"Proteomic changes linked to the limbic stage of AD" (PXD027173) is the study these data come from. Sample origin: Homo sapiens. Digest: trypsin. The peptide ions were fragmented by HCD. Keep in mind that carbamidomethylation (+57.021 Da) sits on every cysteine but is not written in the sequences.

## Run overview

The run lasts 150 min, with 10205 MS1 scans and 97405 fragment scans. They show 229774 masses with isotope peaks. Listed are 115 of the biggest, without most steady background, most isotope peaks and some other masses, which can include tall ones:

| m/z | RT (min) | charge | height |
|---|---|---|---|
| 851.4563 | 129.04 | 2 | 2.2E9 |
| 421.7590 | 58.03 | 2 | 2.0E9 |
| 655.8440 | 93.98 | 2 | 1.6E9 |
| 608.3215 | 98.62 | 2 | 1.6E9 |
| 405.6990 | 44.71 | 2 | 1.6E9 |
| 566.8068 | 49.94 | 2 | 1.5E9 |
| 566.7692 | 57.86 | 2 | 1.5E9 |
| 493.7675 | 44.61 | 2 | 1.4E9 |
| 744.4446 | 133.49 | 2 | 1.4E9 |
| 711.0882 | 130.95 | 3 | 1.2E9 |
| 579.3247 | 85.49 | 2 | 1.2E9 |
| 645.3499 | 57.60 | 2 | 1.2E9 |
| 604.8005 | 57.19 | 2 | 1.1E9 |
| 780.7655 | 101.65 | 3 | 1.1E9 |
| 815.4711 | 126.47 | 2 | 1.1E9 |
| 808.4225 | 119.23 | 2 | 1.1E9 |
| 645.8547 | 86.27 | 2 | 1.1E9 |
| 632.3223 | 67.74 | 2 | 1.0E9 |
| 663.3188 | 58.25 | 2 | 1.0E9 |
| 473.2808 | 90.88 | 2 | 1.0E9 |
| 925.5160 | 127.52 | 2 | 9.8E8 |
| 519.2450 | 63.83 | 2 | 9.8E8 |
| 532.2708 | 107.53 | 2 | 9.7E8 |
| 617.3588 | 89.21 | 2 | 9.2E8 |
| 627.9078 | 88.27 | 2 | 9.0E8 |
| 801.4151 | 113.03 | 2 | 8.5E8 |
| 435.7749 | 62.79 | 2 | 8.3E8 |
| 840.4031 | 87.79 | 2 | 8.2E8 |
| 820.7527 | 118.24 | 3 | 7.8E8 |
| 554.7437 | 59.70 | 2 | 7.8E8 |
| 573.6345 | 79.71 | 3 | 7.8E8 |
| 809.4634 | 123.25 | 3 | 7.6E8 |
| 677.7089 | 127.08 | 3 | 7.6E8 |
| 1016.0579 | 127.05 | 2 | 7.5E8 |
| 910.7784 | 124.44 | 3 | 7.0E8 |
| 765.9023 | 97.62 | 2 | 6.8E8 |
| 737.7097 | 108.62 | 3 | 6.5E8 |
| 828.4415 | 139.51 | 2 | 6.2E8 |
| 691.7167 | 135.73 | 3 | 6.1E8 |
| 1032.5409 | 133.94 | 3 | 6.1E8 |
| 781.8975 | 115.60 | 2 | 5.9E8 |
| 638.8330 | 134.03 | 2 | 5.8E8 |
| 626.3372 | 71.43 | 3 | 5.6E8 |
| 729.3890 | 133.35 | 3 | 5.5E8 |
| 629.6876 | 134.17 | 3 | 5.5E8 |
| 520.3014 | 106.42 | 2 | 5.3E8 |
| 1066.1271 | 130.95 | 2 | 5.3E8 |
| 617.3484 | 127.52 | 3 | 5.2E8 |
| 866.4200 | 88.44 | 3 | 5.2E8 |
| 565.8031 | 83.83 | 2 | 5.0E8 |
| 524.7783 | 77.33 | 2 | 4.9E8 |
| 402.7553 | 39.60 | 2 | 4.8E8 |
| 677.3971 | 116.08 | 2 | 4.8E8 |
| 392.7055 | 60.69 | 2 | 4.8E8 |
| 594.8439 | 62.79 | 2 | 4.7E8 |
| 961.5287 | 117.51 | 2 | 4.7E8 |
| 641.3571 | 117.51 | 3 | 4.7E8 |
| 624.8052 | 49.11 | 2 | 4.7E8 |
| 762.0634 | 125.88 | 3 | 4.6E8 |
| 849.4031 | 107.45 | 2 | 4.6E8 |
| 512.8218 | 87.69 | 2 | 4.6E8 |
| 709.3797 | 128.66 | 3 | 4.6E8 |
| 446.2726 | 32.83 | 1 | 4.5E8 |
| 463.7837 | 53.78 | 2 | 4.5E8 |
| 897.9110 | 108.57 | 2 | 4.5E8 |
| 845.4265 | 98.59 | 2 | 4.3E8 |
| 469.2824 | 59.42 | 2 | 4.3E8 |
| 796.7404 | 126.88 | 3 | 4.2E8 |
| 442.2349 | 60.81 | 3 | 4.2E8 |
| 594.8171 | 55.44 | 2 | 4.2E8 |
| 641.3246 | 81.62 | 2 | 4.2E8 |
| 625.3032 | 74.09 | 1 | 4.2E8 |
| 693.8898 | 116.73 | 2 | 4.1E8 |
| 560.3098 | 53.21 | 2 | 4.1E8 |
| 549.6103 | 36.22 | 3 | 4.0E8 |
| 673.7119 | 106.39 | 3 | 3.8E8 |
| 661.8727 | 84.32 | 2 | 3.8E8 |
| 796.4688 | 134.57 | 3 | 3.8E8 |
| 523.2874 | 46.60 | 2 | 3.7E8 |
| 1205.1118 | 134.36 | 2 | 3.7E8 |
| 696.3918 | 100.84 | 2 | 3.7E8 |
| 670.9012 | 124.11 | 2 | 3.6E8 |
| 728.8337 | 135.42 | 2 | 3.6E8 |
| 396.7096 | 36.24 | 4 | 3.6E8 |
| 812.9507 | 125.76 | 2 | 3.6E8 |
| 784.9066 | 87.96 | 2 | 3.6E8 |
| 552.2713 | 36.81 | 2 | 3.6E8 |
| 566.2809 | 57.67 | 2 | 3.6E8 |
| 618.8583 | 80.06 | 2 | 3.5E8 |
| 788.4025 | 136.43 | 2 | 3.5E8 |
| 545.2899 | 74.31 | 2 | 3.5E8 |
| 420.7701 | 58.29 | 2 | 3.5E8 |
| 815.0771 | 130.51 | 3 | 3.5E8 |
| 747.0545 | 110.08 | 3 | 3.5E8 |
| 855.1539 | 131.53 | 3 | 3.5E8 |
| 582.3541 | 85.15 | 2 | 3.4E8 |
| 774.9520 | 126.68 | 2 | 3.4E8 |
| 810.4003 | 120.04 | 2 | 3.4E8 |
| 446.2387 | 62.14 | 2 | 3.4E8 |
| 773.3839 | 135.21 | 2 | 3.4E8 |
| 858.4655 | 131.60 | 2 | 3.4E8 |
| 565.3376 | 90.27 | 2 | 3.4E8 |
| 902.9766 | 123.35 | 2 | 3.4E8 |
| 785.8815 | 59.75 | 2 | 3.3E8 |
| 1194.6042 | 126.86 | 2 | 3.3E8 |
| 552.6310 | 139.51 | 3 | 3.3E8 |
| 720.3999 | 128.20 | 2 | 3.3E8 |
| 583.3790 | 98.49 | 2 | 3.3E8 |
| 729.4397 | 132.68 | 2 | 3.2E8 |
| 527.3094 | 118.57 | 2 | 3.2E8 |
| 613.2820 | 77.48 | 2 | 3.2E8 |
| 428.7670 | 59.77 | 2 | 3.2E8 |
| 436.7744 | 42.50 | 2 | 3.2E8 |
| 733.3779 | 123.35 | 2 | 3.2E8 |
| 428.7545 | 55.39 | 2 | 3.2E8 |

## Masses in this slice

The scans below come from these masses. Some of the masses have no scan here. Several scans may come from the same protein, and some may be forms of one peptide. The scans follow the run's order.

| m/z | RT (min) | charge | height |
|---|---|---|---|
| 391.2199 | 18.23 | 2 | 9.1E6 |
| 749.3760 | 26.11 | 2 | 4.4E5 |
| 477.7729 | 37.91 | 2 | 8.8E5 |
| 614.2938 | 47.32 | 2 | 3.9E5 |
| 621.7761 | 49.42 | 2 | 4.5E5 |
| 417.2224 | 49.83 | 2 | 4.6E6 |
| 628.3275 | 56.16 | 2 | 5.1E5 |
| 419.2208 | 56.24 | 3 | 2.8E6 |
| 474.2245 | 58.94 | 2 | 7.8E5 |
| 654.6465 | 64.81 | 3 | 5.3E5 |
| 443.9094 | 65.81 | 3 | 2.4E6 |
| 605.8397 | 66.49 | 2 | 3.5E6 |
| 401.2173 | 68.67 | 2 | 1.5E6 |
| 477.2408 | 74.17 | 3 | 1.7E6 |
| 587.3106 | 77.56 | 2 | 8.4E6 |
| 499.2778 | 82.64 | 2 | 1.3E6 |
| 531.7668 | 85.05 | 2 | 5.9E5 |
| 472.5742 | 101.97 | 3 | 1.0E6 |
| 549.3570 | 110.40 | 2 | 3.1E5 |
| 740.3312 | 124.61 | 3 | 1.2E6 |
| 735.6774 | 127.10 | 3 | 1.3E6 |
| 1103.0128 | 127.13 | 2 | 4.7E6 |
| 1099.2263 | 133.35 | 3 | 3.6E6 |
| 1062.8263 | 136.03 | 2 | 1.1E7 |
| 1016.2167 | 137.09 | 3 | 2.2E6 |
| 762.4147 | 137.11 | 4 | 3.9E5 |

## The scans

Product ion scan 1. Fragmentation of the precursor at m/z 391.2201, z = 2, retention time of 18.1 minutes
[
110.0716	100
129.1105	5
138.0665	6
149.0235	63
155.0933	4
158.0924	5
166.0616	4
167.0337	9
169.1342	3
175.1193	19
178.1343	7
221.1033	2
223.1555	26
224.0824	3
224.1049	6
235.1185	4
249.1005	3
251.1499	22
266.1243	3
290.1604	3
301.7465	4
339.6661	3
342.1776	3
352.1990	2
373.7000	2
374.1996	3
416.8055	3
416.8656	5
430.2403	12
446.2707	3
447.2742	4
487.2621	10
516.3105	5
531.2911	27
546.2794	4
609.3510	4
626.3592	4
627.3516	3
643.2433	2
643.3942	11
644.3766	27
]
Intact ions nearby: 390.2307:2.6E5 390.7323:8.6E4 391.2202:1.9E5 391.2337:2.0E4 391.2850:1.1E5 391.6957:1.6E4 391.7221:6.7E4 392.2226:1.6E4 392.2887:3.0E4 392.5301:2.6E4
Ranking: {"HLTPTGR": "50%"}
Ions assigned: immonium H = 110.0716; y(5) = 531.2911; y(6) = 644.3766; a(2) = 223.1555; b(2) = 251.1499; y(1) = 175.1193; y(4) = 430.2403; y(1)-NH3 = 158.0924; y(6)-H2O = 626.3592; y(6)-NH3 = 627.3516; b(3) = 352.1990

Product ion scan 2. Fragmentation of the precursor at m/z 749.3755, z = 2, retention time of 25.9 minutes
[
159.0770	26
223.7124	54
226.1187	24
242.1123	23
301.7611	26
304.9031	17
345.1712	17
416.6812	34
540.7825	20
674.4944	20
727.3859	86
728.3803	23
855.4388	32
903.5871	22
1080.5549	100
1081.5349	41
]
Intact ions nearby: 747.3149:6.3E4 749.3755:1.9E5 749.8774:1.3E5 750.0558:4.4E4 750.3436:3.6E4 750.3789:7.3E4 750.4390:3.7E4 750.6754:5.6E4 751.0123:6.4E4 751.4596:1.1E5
Ranking: {"SATASPQQPQAQQR": "90%"}
Ions assigned: y(9) = 1080.5549; y(6) = 727.3859; y(7) = 855.4388; b(2) = 159.0770; internal-PQ = 226.1187; b(3)-H2O = 242.1123; y(9)(2+) = 540.7825

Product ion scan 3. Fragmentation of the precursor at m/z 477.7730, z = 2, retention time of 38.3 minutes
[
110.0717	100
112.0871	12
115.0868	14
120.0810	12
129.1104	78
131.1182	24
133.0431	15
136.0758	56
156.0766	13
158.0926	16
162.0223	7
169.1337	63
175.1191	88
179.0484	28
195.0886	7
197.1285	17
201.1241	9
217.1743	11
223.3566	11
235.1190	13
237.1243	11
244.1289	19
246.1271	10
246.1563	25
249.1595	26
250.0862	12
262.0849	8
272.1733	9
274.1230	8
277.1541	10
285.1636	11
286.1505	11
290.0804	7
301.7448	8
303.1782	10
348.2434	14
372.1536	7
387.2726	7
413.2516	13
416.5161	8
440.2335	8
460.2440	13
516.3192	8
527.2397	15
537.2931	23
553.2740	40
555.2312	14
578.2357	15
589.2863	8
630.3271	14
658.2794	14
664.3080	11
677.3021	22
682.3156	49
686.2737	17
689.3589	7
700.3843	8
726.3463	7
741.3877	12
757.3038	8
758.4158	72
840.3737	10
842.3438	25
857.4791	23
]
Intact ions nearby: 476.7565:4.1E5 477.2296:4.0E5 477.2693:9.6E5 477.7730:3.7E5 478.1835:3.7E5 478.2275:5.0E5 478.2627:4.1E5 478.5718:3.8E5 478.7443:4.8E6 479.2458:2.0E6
Ranking: {"PVNQEIVR": "98%"}
Ions assigned: y(1) = 175.1191; y(6) = 758.4158; a(2) = 169.1337; y(7) = 857.4791; b(2) = 197.1285; y(1)-NH3 = 158.0926; y(6)-NH3 = 741.3877; immonium R-NH3 = 112.0871; y(4) = 516.3192; y(3) = 387.2726; internal-NQE = 372.1536

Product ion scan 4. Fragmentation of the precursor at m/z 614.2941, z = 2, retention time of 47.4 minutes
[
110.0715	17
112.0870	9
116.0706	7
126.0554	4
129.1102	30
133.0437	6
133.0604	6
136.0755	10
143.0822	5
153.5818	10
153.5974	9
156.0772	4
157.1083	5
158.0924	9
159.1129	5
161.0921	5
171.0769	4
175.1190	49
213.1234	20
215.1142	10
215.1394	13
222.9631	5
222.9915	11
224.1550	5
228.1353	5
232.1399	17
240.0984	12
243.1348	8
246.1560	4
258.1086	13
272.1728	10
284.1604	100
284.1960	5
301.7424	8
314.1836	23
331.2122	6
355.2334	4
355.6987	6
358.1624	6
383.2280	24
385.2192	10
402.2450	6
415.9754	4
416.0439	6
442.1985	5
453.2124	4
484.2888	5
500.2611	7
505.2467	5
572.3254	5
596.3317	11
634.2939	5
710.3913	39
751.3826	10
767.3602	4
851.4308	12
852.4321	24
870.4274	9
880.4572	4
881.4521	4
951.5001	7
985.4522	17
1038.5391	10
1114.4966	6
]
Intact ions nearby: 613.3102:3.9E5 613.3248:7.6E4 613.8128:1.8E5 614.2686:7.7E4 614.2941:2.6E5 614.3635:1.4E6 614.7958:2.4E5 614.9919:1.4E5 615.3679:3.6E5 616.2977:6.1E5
Ranking: {"IEDCPINNPR": "99%"}
Ions assigned: y(1) = 175.1190; y(6) = 710.3913; y(8) = 985.4522; a(2) = 215.1394; y(2) = 272.1728; immonium R-NH3 = 112.0870; y(7) = 870.4274; y(1)-NH3 = 158.0924; b(2) = 243.1348; y(4) = 500.2611; immonium C(cam) = 133.0437; y(9) = 1114.4966; y(6)(2+) = 355.6987; b(3) = 358.1624; y(1)-H2O = 157.1083

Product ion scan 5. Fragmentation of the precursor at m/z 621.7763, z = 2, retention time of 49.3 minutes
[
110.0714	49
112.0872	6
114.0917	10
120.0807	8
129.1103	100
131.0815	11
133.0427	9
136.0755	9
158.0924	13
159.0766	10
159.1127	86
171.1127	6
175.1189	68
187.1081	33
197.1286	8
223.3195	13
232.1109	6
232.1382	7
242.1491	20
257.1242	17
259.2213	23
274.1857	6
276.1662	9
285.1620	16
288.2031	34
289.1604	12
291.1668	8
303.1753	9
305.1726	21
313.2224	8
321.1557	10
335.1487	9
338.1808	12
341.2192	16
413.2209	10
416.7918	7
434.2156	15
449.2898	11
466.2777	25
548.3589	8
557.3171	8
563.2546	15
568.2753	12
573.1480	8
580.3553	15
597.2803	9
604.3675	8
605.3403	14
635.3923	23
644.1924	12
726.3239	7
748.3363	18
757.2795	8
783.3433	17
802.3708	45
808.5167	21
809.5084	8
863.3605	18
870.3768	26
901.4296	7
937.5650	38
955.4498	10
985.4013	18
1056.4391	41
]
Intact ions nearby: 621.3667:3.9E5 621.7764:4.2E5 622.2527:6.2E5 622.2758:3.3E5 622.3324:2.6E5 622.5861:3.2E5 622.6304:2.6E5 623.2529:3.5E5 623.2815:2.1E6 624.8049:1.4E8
Ranking: {"SVADSGEYVCR": "99%"}
Ions assigned: a(2) = 159.1127; y(1) = 175.1189; y(9) = 1056.4391; b(2) = 187.1081; y(7) = 870.3768; y(8) = 985.4013; y(6) = 783.3433; y(3) = 434.2156; y(1)-NH3 = 158.0924; y(2) = 335.1487; immonium Y = 136.0755; immonium C(cam) = 133.0427; y(4) = 597.2803; y(5) = 726.3239; immonium R-NH3 = 112.0872

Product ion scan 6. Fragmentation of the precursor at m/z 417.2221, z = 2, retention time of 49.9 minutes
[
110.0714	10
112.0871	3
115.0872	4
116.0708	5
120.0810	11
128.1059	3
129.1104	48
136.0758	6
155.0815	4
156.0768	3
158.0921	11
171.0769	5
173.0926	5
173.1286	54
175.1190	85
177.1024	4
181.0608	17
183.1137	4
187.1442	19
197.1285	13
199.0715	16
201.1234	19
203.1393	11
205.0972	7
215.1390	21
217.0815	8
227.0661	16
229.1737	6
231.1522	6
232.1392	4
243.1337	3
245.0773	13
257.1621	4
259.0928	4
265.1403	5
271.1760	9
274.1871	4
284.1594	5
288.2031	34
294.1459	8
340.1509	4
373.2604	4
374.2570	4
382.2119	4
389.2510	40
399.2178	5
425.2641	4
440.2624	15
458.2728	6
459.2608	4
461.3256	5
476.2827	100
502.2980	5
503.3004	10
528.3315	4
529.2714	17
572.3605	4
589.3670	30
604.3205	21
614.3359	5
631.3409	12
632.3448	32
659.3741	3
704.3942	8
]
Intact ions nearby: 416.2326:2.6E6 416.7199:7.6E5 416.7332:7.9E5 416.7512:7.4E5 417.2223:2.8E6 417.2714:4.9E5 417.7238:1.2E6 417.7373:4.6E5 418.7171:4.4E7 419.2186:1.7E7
Ranking: {"EDLSTLR": "99%"}
Ions assigned: y(4) = 476.2827; y(1) = 175.1190; internal-LS-CO = 173.1286; y(3) = 389.2510; y(2) = 288.2031; y(5) = 589.3670; internal-TL = 215.1390; internal-LS = 201.1234; internal-TL-CO = 187.1442; b(2)-H2O = 227.0661; internal-TL-H2O = 197.1285; b(2) = 245.0773; y(1)-NH3 = 158.0921; y(2)-NH3 = 271.1760; y(6) = 704.3942; a(2) = 217.0815; y(4)-H2O = 458.2728; b(3)-H2O = 340.1509; y(4)-NH3 = 459.2608; internal-LS-H2O = 183.1137; immonium R-NH3 = 112.0871

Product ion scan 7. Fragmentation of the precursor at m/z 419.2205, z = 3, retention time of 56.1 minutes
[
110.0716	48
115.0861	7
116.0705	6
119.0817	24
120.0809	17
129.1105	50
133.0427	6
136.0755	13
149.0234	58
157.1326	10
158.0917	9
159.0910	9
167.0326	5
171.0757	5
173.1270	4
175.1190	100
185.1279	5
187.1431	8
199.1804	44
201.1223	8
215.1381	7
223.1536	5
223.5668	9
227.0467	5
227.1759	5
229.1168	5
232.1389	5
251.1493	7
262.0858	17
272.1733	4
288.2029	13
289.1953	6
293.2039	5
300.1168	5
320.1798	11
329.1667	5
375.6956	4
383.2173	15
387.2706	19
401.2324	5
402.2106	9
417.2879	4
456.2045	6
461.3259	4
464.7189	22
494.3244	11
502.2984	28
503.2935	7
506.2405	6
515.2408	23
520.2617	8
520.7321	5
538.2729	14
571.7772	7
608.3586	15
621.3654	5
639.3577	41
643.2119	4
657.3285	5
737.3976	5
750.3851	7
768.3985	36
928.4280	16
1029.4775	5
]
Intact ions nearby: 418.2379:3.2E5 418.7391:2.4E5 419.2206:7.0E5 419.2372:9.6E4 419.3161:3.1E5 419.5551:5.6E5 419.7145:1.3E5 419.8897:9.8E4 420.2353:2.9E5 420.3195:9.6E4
Ranking: {"ILTCEHDVLR": "99%"}
Ions assigned: y(1) = 175.1190; immonium H = 110.0716; a(2) = 199.1804; y(5) = 639.3577; y(6) = 768.3985; y(4) = 502.2984; y(8)(2+) = 515.2408; y(7)(2+) = 464.7189; y(3) = 387.2706; internal-TC = 262.0858; y(7) = 928.4280; y(2) = 288.2029; y(5)(2+) = 320.1798; y(1)-NH3 = 158.0917; internal-LT-CO = 187.1431; internal-LT = 215.1381; y(6)-H2O = 750.3851; y(7)-NH3(2+) = 456.2045; immonium C(cam) = 133.0427; y(8)-H2O(2+) = 506.2405; y(8) = 1029.4775; b(2) = 227.1759; y(6)-H2O(2+) = 375.6956

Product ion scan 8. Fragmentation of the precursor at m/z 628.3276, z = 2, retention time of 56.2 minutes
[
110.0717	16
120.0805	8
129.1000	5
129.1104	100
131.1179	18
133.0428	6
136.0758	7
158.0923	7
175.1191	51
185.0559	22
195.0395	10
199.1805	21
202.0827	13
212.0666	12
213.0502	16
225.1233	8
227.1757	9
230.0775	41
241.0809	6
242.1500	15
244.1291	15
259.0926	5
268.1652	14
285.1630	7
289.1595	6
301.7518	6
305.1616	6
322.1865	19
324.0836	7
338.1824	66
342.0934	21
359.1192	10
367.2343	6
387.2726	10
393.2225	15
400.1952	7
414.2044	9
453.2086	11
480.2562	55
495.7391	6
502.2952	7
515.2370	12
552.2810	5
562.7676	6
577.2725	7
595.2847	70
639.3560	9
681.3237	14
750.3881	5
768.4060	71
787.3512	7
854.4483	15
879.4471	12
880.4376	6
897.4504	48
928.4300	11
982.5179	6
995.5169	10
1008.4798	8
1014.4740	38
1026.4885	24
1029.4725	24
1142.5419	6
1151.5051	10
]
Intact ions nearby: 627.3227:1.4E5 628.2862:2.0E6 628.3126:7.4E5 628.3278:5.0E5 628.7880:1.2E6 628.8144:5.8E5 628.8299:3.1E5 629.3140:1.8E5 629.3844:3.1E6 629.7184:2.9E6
Same neutral mass as scan 7, in a different charge state and at about the same time. Shared peaks include that scan's y(1), y(3), y(4), y(5), y(6), y(7), y(8) and y(8)(2+).
Ranking: {"ILTCEHDVLR": "99%"}
Ions assigned: y(6) = 768.4060; y(1) = 175.1191; y(8) = 1029.4725; a(2) = 199.1805; immonium H = 110.0717; y(8)(2+) = 515.2370; y(7) = 928.4300; y(3) = 387.2726; b(2) = 227.1757; y(5) = 639.3560; y(1)-NH3 = 158.0923; y(4) = 502.2952; y(9) = 1142.5419; immonium C(cam) = 133.0428; y(6)-H2O = 750.3881

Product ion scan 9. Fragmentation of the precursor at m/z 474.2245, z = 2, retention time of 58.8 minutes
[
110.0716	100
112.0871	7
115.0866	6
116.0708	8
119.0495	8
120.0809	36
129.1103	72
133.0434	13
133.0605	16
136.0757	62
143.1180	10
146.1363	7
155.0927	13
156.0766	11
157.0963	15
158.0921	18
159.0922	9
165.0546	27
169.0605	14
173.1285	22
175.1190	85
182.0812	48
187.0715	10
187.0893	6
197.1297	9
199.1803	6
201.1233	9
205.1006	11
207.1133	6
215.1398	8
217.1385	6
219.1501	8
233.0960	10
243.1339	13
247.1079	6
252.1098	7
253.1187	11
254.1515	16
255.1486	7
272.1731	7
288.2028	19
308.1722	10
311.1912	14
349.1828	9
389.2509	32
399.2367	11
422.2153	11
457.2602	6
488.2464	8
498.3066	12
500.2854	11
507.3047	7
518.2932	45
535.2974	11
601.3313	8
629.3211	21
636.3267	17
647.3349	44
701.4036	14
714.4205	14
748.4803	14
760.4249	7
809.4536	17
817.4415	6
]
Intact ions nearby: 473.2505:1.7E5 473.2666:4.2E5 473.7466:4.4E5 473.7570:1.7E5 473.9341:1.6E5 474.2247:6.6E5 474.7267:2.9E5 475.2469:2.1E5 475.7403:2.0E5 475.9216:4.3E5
Ranking: {"GLHNLCAY": "75%"}
Ions assigned: immonium H = 110.0716; immonium Y = 136.0757; y(1) = 182.0812; immonium C(cam) = 133.0434; b(4) = 422.2153; b(5) = 535.2974; y(2) = 253.1187; a(2) = 143.1180; b(3) = 308.1722; a(5) = 507.3047

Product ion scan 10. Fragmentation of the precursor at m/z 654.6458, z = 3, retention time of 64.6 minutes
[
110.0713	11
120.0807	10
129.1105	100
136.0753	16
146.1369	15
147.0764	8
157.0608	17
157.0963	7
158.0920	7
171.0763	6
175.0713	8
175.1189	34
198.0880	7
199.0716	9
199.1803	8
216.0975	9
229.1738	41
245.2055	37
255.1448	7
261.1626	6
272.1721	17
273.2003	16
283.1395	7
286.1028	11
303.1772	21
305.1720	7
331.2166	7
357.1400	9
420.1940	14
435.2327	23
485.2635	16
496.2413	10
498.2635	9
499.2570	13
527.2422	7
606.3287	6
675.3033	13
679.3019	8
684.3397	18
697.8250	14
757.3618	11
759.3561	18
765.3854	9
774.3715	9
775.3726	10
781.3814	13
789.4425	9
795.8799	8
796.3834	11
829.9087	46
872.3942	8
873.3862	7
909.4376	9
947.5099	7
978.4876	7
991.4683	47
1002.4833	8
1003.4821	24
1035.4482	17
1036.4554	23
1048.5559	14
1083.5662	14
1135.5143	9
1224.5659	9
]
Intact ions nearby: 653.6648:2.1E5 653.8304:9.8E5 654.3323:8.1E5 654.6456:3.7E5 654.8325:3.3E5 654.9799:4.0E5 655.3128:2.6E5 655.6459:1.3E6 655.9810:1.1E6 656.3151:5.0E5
Ranking: {"SSEPSQERPTALEDYPR": "90%"}
Ions assigned: y(14)(2+) = 829.9087; y(1) = 175.1189; y(3) = 435.2327; y(2) = 272.1721; b(2)-H2O = 157.0608; immonium Y = 136.0753; b(13)-H2O(2+) = 697.8250; y(13)(2+) = 781.3814; b(3)-H2O = 286.1028; y(6)-H2O = 774.3715; b(2) = 175.0713; a(2) = 147.0764; y(5) = 679.3019; y(2)-NH3 = 255.1448; y(1)-NH3 = 158.0920

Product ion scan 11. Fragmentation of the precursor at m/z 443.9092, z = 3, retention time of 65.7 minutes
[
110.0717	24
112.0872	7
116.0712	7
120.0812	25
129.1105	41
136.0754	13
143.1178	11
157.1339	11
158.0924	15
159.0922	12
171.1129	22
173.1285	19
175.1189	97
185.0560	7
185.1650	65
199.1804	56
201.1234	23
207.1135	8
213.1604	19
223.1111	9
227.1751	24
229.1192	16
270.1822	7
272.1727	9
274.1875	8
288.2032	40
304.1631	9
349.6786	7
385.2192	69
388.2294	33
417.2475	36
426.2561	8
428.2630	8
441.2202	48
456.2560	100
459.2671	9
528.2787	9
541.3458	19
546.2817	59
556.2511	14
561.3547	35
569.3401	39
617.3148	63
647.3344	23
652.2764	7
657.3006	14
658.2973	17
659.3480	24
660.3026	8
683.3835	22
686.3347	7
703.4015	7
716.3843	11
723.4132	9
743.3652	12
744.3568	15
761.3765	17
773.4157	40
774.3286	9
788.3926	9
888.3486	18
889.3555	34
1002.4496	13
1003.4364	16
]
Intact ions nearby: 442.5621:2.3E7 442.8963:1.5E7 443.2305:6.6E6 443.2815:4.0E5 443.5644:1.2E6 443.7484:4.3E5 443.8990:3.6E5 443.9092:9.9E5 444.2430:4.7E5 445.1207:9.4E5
Ranking: {"RIDALNTEELR": "99%"}
Ions assigned: b(4) = 456.2560; y(1) = 175.1189; b(3) = 385.2192; y(2) = 288.2032; b(5) = 569.3401; y(3) = 417.2475; y(5) = 647.3344; b(6) = 683.3835; a(5) = 541.3458; y(6) = 761.3765; y(6)-NH3 = 744.3568; y(1)-NH3 = 158.0924; y(6)-H2O = 743.3652; y(4)-H2O = 528.2787; a(4) = 428.2630; immonium R-NH3 = 112.0872

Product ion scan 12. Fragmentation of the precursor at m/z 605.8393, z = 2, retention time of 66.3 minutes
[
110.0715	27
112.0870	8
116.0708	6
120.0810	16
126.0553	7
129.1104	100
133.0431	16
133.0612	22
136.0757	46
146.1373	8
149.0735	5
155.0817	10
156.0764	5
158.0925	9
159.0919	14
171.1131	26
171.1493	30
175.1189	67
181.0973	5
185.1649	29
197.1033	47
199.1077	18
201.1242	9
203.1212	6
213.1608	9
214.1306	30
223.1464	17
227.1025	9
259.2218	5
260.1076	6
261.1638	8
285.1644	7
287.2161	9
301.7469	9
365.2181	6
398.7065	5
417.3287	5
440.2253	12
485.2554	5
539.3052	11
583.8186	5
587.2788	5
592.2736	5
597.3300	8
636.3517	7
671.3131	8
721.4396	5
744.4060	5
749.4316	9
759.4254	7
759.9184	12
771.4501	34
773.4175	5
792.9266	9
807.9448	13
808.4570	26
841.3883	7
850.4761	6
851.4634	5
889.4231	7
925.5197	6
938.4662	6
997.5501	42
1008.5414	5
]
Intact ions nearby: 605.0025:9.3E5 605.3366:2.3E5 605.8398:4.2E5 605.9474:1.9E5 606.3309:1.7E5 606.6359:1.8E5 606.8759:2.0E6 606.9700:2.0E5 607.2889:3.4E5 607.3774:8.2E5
Ranking: {"GRPEPVITWR": "99%"}
Ions assigned: y(1) = 175.1189; b(2)-NH3 = 197.1033; y(8) = 997.5501; y(6) = 771.4501; b(2) = 214.1306; immonium W = 159.0919; b(4) = 440.2253; b(7) = 749.4316; y(1)-NH3 = 158.0925; immonium R-NH3 = 112.0870; precursor-NH3(2+) = 597.3300; b(6) = 636.3517; b(8) = 850.4761; a(7) = 721.4396

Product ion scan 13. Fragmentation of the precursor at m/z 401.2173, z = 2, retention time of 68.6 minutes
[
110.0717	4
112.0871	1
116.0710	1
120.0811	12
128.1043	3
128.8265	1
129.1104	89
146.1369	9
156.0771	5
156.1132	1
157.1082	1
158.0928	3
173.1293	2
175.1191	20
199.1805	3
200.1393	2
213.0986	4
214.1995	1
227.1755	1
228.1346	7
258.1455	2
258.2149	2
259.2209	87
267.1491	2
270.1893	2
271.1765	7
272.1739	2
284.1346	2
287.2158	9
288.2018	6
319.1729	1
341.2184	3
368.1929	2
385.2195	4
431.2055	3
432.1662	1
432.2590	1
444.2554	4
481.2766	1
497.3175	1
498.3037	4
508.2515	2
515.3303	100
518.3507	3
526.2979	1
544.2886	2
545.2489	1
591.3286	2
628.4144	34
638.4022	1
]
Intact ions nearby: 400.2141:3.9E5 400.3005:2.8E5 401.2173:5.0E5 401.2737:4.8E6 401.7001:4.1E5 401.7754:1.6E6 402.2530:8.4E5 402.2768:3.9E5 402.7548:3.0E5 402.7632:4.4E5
Ranking: {"SGIIFAGH": "75%"}
Ions assigned: immonium F = 120.0811; y(1) = 156.0771; immonium H = 110.0717; y(2) = 213.0986; y(4) = 431.2055; y(3) = 284.1346; y(5) = 544.2886; b(3) = 258.1455

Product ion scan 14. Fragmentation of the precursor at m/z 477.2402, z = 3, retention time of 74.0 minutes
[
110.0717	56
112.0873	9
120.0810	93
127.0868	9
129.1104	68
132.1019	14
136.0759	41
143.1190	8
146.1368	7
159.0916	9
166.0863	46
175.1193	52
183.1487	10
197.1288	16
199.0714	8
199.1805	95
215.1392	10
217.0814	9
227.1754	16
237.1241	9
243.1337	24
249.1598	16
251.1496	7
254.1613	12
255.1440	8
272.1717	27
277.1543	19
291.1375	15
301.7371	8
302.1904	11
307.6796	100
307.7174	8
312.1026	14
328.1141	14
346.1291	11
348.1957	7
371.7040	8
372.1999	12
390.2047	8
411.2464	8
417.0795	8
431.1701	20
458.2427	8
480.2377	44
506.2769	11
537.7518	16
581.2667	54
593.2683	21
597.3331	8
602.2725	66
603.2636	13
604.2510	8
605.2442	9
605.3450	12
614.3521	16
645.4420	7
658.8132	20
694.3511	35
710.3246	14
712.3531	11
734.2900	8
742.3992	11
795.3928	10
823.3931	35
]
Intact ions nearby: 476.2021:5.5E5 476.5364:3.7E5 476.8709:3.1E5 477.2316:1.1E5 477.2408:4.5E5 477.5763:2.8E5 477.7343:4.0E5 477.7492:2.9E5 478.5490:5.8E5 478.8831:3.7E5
Ranking: {"LIEDTEDWRPR": "98%"}
Ions assigned: y(4)(2+) = 307.6796; a(2) = 199.1805; y(9)(2+) = 602.2725; y(1) = 175.1193; y(7)(2+) = 480.2377; y(2) = 272.1717; y(9)-H2O(2+) = 593.2683; y(10)(2+) = 658.8132; y(4) = 614.3521; b(2) = 227.1754; y(8)(2+) = 537.7518; y(2)-H2O = 254.1613; y(5)-NH3 = 712.3531; immonium W = 159.0916; immonium R-NH3 = 112.0873; y(2)-NH3 = 255.1440; y(3)-NH3 = 411.2464

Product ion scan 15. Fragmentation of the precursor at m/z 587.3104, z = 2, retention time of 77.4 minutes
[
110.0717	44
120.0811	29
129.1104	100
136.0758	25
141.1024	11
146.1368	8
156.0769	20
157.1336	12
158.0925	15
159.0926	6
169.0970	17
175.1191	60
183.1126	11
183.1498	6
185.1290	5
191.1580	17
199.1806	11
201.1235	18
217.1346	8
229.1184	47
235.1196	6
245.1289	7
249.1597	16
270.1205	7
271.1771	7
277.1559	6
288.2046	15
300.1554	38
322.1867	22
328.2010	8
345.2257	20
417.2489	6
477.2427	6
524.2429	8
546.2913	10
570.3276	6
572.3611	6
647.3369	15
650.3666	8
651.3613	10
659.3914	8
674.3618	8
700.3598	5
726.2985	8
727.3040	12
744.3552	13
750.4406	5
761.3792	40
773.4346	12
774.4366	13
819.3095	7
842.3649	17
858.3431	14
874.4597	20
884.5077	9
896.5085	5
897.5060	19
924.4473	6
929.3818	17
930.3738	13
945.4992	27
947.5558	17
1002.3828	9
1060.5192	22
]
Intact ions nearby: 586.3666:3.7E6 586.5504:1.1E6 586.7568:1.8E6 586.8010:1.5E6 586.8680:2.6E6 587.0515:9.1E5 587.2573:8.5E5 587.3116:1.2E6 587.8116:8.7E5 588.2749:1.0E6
Relative to scan 11, the neutral mass is about 156.10 Da lighter. The peaks in common include scan 11's y(1), y(2), y(3), y(5) and y(6). Shifted by that mass: scan 11's b(3) to 229.1184 (b(2) here), b(4) to 300.1554 (b(3) here).
Ranking: {"IDALNTEELR": "99%"}
Ions assigned: y(1) = 175.1191; b(2) = 229.1184; y(6) = 761.3792; b(3) = 300.1554; y(8) = 945.4992; y(9) = 1060.5192; y(7) = 874.4597; a(2) = 201.1235; y(2) = 288.2046; y(1)-NH3 = 158.0925; y(5) = 647.3369; y(6)-NH3 = 744.3552; y(4) = 546.2913; y(2)-NH3 = 271.1771; y(3) = 417.2489

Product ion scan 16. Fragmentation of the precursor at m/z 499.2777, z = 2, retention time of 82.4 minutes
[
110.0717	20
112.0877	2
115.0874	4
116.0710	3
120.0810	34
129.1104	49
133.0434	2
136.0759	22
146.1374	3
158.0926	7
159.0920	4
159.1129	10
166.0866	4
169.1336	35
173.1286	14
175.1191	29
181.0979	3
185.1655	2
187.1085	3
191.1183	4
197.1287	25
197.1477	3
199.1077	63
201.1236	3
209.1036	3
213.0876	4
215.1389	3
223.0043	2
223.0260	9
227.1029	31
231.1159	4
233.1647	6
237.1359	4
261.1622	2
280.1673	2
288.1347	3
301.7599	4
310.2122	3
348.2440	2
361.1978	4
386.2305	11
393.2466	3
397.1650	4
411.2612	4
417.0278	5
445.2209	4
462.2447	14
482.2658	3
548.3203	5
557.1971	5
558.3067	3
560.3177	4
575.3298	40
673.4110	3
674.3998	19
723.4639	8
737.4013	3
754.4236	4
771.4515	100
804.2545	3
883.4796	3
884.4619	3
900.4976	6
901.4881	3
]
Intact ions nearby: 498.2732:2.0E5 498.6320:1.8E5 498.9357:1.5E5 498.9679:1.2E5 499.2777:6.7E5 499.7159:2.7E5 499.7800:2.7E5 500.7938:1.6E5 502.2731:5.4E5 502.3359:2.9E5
Compared with scan 12, this peptide measures about 213.12 Da lighter. Shared peaks include that scan's y(1) and y(6). Shifted by that mass: that scan's b(4) to 227.1029 (b(2) here).
Ranking: {"PEPVITWR": "99%"}
Ions assigned: y(6) = 771.4515; a(2) = 199.1077; y(4) = 575.3298; internal-PV-CO = 169.1336; b(2) = 227.1029; y(1) = 175.1191; internal-PV = 197.1287; y(5) = 674.3998; y(3) = 462.2447; y(6)(2+) = 386.2305; y(1)-NH3 = 158.0926; y(7) = 900.4976; y(6)-NH3 = 754.4236; internal-PVIT = 411.2612; immonium W = 159.0920; y(3)-NH3 = 445.2209; y(2) = 361.1978; internal-PVI = 310.2122; y(4)-NH3 = 558.3067; internal-TW = 288.1347; internal-IT = 215.1389; immonium R-NH3 = 112.0877

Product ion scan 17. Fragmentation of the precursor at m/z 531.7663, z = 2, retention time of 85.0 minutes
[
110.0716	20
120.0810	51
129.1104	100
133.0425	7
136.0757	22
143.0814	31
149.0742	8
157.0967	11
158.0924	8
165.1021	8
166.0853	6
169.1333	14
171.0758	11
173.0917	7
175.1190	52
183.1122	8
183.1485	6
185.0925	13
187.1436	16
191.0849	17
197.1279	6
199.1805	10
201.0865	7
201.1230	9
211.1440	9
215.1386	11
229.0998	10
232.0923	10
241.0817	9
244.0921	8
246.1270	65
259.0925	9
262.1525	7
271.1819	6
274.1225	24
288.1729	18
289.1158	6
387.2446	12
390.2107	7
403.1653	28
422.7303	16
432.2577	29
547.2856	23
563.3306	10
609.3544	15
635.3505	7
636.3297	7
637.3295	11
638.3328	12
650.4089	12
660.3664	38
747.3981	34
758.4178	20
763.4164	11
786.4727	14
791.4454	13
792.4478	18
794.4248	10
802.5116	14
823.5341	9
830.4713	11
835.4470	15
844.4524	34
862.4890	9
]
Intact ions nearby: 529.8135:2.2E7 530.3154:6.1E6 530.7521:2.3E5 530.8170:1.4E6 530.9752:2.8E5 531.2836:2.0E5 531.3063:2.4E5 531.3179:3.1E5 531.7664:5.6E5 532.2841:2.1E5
Ranking: {"SMPSLDLSGR": "99%"}
Ions assigned: y(1) = 175.1190; y(6) = 660.3664; y(7) = 747.3981; y(8) = 844.4524; y(4) = 432.2577; b(4) = 403.1653; y(5) = 547.2856; a(2) = 191.0849; y(8)(2+) = 422.7303; y(1)-NH3 = 158.0924

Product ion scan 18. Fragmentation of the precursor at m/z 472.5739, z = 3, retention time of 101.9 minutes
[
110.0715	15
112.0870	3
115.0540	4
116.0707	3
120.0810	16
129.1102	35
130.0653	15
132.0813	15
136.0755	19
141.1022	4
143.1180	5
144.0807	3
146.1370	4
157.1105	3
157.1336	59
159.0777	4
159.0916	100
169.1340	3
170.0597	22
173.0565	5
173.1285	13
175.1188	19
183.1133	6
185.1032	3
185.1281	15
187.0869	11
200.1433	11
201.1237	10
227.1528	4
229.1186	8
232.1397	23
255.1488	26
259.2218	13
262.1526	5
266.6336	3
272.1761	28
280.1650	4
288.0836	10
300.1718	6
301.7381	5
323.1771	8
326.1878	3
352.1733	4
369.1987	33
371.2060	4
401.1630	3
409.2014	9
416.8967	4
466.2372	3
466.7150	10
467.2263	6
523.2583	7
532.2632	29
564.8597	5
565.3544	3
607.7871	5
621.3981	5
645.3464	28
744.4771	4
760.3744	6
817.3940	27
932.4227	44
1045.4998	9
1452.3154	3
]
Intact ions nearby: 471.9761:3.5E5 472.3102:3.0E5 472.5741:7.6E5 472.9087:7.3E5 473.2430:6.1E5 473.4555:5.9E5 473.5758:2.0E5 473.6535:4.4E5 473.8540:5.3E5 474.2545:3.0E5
Ranking: {"ALWLDGDLYHGR": "99%"}
Ions assigned: immonium W = 159.0916; a(2) = 157.1336; y(8) = 932.4227; y(3) = 369.1987; y(4) = 532.2632; internal-LW-CO = 272.1761; y(5) = 645.3464; y(7) = 817.3940; y(2) = 232.1397; immonium Y = 136.0755; y(1) = 175.1188; immonium H = 110.0715; b(2) = 185.1281; internal-DGD = 288.0836; internal-LD-CO = 201.1237; y(8)(2+) = 466.7150; y(7)(2+) = 409.2014; y(9) = 1045.4998; internal-LD = 229.1186; y(5)(2+) = 323.1771; y(9)(2+) = 523.2583; y(6) = 760.3744; internal-LW = 300.1718; y(10)-NH3(2+) = 607.7871; internal-DG = 173.0565; y(3)-NH3 = 352.1733; b(3) = 371.2060; y(3)(2+) = 185.1032; internal-LDGD = 401.1630; y(4)(2+) = 266.6336; immonium R-NH3 = 112.0870

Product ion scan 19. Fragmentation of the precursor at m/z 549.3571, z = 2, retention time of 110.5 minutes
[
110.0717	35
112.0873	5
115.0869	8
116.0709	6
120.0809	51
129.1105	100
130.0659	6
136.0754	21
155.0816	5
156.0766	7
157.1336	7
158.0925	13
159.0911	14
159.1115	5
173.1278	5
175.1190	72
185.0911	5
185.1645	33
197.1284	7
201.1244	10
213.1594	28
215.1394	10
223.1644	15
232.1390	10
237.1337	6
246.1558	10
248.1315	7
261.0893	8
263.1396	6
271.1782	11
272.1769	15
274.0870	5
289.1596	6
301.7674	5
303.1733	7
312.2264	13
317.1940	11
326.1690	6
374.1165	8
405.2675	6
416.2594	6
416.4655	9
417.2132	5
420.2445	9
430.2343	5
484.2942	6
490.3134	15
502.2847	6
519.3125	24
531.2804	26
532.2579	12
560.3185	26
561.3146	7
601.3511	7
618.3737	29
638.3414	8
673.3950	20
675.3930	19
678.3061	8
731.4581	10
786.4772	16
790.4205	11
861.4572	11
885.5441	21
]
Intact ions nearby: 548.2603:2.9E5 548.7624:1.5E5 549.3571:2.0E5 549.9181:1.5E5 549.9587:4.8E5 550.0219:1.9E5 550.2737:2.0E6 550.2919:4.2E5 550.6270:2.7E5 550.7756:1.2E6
Ranking: {"LVVLIGSLGAR": "99%"}
Ions assigned: y(1) = 175.1190; a(2) = 185.1645; b(2) = 213.1594; y(6) = 560.3185; y(9) = 885.5441; y(7) = 673.3950; y(8) = 786.4772; b(3) = 312.2264; y(1)-NH3 = 158.0925; y(2) = 246.1558; y(3) = 303.1733; y(4) = 416.2594; y(10)-NH3(2+) = 484.2942; immonium R-NH3 = 112.0873

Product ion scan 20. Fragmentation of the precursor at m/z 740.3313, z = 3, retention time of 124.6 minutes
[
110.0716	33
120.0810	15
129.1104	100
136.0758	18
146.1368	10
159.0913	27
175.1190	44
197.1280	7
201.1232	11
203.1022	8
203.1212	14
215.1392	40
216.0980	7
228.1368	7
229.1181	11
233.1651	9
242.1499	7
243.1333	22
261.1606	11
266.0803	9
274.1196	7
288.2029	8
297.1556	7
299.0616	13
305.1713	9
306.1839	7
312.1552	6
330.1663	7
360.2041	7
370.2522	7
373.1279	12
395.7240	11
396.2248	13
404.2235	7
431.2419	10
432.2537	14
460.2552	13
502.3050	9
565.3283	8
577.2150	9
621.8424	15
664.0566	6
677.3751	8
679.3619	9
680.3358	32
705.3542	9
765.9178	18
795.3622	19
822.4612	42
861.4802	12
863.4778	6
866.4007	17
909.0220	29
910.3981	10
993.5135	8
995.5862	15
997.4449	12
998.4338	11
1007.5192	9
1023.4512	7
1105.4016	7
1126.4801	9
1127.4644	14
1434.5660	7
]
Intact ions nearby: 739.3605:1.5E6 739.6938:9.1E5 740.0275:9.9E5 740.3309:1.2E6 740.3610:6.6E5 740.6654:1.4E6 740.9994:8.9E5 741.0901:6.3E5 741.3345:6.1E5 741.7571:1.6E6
Ranking: {"LESAGVEVTLDHFEDGFHGC": "80%"}
Ions assigned: a(2) = 215.1392; immonium H = 110.0716; b(2) = 243.1333; immonium F = 120.0810; y(3) = 373.1279; y(5) = 577.2150; y(9) = 1105.4016; b(3) = 330.1663; y(12) = 1434.5660; b(3)-H2O = 312.1552

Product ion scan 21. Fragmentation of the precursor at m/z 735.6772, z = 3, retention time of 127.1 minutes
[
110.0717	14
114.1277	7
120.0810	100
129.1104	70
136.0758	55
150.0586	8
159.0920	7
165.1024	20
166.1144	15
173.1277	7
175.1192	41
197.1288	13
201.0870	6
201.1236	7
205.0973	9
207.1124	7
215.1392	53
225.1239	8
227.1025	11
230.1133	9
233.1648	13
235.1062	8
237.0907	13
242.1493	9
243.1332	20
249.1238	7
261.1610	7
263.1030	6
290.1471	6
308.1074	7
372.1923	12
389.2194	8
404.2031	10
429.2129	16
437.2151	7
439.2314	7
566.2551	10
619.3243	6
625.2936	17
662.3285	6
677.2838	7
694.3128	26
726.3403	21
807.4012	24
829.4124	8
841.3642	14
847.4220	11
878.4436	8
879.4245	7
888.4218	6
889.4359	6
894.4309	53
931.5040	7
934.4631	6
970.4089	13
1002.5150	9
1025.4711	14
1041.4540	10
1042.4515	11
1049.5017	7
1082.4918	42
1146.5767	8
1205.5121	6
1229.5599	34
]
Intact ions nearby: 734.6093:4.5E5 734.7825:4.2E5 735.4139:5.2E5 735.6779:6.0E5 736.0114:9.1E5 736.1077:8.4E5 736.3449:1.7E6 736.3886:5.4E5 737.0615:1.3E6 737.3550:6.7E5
Ranking: {"FIQWSPEIYAEDTGEYTR": "99%"}
Ions assigned: immonium F = 120.0810; immonium Y = 136.0758; y(1) = 175.1192; y(6) = 726.3403; y(5) = 625.2936; y(7) = 841.3642; y(8) = 970.4089; a(2) = 233.1648; b(3)-NH3 = 372.1923; y(9)+i = 1042.4515; y(9) = 1041.4540; b(3) = 389.2194; b(9)-H2O = 1146.5767; b(2) = 261.1610; y(3) = 439.2314; immonium W = 159.0920; b(7) = 888.4218; b(5) = 662.3285

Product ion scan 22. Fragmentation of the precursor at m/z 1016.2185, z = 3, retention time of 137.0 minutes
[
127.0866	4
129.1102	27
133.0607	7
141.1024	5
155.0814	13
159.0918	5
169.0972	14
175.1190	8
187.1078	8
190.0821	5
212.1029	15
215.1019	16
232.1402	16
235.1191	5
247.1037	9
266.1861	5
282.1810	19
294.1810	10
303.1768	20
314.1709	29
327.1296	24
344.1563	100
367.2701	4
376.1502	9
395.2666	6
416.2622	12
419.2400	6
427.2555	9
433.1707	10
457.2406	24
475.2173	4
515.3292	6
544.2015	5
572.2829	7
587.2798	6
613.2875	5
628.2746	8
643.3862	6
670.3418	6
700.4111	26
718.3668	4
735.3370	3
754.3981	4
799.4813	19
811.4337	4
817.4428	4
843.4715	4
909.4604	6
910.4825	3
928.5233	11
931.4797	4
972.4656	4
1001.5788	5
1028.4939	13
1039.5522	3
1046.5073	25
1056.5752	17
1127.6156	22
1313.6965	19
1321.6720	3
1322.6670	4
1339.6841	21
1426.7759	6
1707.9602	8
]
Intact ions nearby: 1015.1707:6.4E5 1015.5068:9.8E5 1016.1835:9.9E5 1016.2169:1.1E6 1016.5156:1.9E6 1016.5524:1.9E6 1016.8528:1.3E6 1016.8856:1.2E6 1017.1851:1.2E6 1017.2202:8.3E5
Ranking: {"HPALPAMVNDPPVPALLWAQEVGQVLAGR": "99%"}
Ions assigned: y(7) = 700.4111; b(10) = 1046.5073; b(9)-H2O(2+) = 457.2406; internal-NDP = 327.1296; y(11) = 1127.6156; b(13) = 1339.6841; y(3) = 303.1768; internal-PAL = 282.1810; y(8) = 799.4813; y(12) = 1313.6965; y(10) = 1056.5752; y(2) = 232.1402; internal-PA = 169.0972; b(10)-H2O = 1028.4939; y(4) = 416.2622; y(9) = 928.5233; internal-PPV = 294.1810; y(16) = 1707.9602; internal-PAMVND = 628.2746; y(1) = 175.1190; b(11)(2+) = 572.2829; y(6) = 643.3862; internal-PALL = 395.2666; y(5) = 515.3292; y(13) = 1426.7759; b(13)(2+) = 670.3418; b(4) = 419.2400; internal-PA-CO = 141.1024; b(2) = 235.1191; immonium W = 159.0918; b(8) = 817.4428; b(7) = 718.3668; b(15)(2+) = 754.3981; b(13)-NH3 = 1322.6670; b(9) = 931.4797; b(13)-H2O = 1321.6720; y(10)-NH3 = 1039.5522

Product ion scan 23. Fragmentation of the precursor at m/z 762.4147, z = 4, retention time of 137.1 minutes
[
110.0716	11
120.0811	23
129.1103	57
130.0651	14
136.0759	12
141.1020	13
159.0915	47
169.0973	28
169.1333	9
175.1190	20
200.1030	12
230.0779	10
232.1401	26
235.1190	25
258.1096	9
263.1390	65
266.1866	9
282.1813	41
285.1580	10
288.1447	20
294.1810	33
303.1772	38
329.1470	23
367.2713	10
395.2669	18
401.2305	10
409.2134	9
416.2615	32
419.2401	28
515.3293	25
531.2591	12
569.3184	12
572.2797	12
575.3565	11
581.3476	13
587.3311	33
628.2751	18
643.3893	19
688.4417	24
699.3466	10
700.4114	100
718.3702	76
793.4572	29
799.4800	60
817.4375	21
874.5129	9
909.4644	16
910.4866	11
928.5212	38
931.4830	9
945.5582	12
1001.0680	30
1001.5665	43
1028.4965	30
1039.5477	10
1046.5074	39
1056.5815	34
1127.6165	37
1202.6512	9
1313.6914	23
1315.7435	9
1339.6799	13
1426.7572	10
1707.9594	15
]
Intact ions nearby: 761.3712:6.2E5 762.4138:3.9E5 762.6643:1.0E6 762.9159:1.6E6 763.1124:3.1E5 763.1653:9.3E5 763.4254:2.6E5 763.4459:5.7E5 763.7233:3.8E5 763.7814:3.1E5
Same neutral mass as scan 22, at another charge and at about the same time. Recurring here: that scan's y(6), y(7), y(8), y(9), y(10), y(11), y(12) and y(16).
Ranking: {"HPALPAMVNDPPVPALLWAQEVGQVLAGR": "99%"}
Ions assigned: y(7) = 700.4114; b(7) = 718.3702; y(8) = 799.4800; immonium W = 159.0915; y(19)(2+)+i = 1001.5665; internal-PAL = 282.1813; b(10) = 1046.5074; y(9) = 928.5212; y(3) = 303.1772; y(11) = 1127.6165; y(10) = 1056.5815; b(6) = 587.3311; internal-PPV = 294.1810; y(4) = 416.2615; y(19)(2+) = 1001.0680; b(10)-H2O = 1028.4965; internal-PA = 169.0973; b(4) = 419.2401; y(2) = 232.1401; b(2) = 235.1190; y(5) = 515.3293; y(12) = 1313.6914; internal-VND = 329.1470; b(8) = 817.4375; y(1) = 175.1190; b(3)-H2O = 288.1447; y(6) = 643.3893; internal-PAMVND = 628.2751; internal-PALL = 395.2669; y(16) = 1707.9594; internal-PALLW = 581.3476; internal-PA-CO = 141.1020; b(13) = 1339.6799; internal-AQ = 200.1030; b(6)-H2O = 569.3184; b(11)(2+) = 572.2797; internal-PPVPAL = 575.3565; immonium H = 110.0716; b(4)-H2O = 401.2305; internal-ND = 230.0779; y(10)-NH3 = 1039.5477; internal-VGQ = 285.1580; b(9) = 931.4830; internal-QE = 258.1096

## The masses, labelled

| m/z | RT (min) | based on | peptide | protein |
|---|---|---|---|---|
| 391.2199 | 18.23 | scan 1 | HLTPTGR (uncertain) | LSAMP, if the peptide is right |
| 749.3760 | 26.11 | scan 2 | SATASPQQPQAQQR | SORBS1 (or a close relative) |
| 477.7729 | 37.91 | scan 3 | PVNQEIVR | HSPG2 |
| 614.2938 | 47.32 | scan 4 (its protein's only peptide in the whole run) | IEDCPINNPR | APC (rests on one peptide) |
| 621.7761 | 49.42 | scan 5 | SVADSGEYVCR | HSPG2 |
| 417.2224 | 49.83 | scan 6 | EDLSTLR | PCDH1 (or a close relative) |
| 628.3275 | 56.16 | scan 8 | ILTCEHDVLR | NCEH1 |
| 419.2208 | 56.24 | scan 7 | ILTCEHDVLR | NCEH1 |
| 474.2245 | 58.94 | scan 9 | GLHNLCAY (uncertain) | MTX1, if the peptide is right |
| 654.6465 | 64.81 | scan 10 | SSEPSQERPTALEDYPR | SORBS1 |
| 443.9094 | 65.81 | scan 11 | RIDALNTEELR | OXR1 |
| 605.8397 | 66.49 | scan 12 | GRPEPVITWR | LSAMP |
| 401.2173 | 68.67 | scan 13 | SGIIFAGH (uncertain) | LSAMP, if the peptide is right |
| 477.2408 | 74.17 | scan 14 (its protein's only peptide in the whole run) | LIEDTEDWRPR | PDLIM5 (rests on one peptide) |
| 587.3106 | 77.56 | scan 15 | IDALNTEELR | OXR1 |
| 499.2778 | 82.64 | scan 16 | PEPVITWR | LSAMP |
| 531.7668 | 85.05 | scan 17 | SMPSLDLSGR | SORBS1 |
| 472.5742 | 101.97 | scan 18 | ALWLDGDLYHGR | OXR1 |
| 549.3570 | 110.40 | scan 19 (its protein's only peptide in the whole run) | LVVLIGSLGAR | MPP3 (rests on one peptide) |
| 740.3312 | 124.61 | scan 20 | LESAGVEVTLDHFEDGFHGC (uncertain) | NCEH1, if the peptide is right |
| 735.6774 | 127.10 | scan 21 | FIQWSPEIYAEDTGEYTR | OXR1 |
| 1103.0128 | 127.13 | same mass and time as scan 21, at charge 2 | FIQWSPEIYAEDTGEYTR | OXR1 |
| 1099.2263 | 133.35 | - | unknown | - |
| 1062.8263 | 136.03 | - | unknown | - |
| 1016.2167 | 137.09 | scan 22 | HPALPAMVNDPPVPALLWAQEVGQVLAGR | BSCL2 |
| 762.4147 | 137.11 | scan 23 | HPALPAMVNDPPVPALLWAQEVGQVLAGR | BSCL2 |

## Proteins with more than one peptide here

- Scans 2, 10 and 17: 3 peptides of Isoform 12 of Sorbin and SH3 domain-containing protein 1 (SORBS1, Q9BX66-12). These scans cover residues 697-706, 923-939 and 1209-1222 of its 1294 residues. 1 of the peptides could also come from a close relative.
- Scans 3 and 5: 2 peptides of Basement membrane-specific heparan sulfate proteoglycan core protein (HSPG2, P98160). These scans cover residues 871-878 and 2687-2697 of its 4391 residues.
- Scans 11, 15, 18 and 21: 4 peptides of Oxidation resistance protein 1 (OXR1, Q8N573). These scans cover residues 607-624, 663-673 and 834-845 of its 874 residues.
- Scans 12 and 16: 2 peptides of Limbic system-associated membrane protein (LSAMP, Q13449). These scans cover residues 157-166 of its 338 residues. Scans 1 and 13 may belong here too.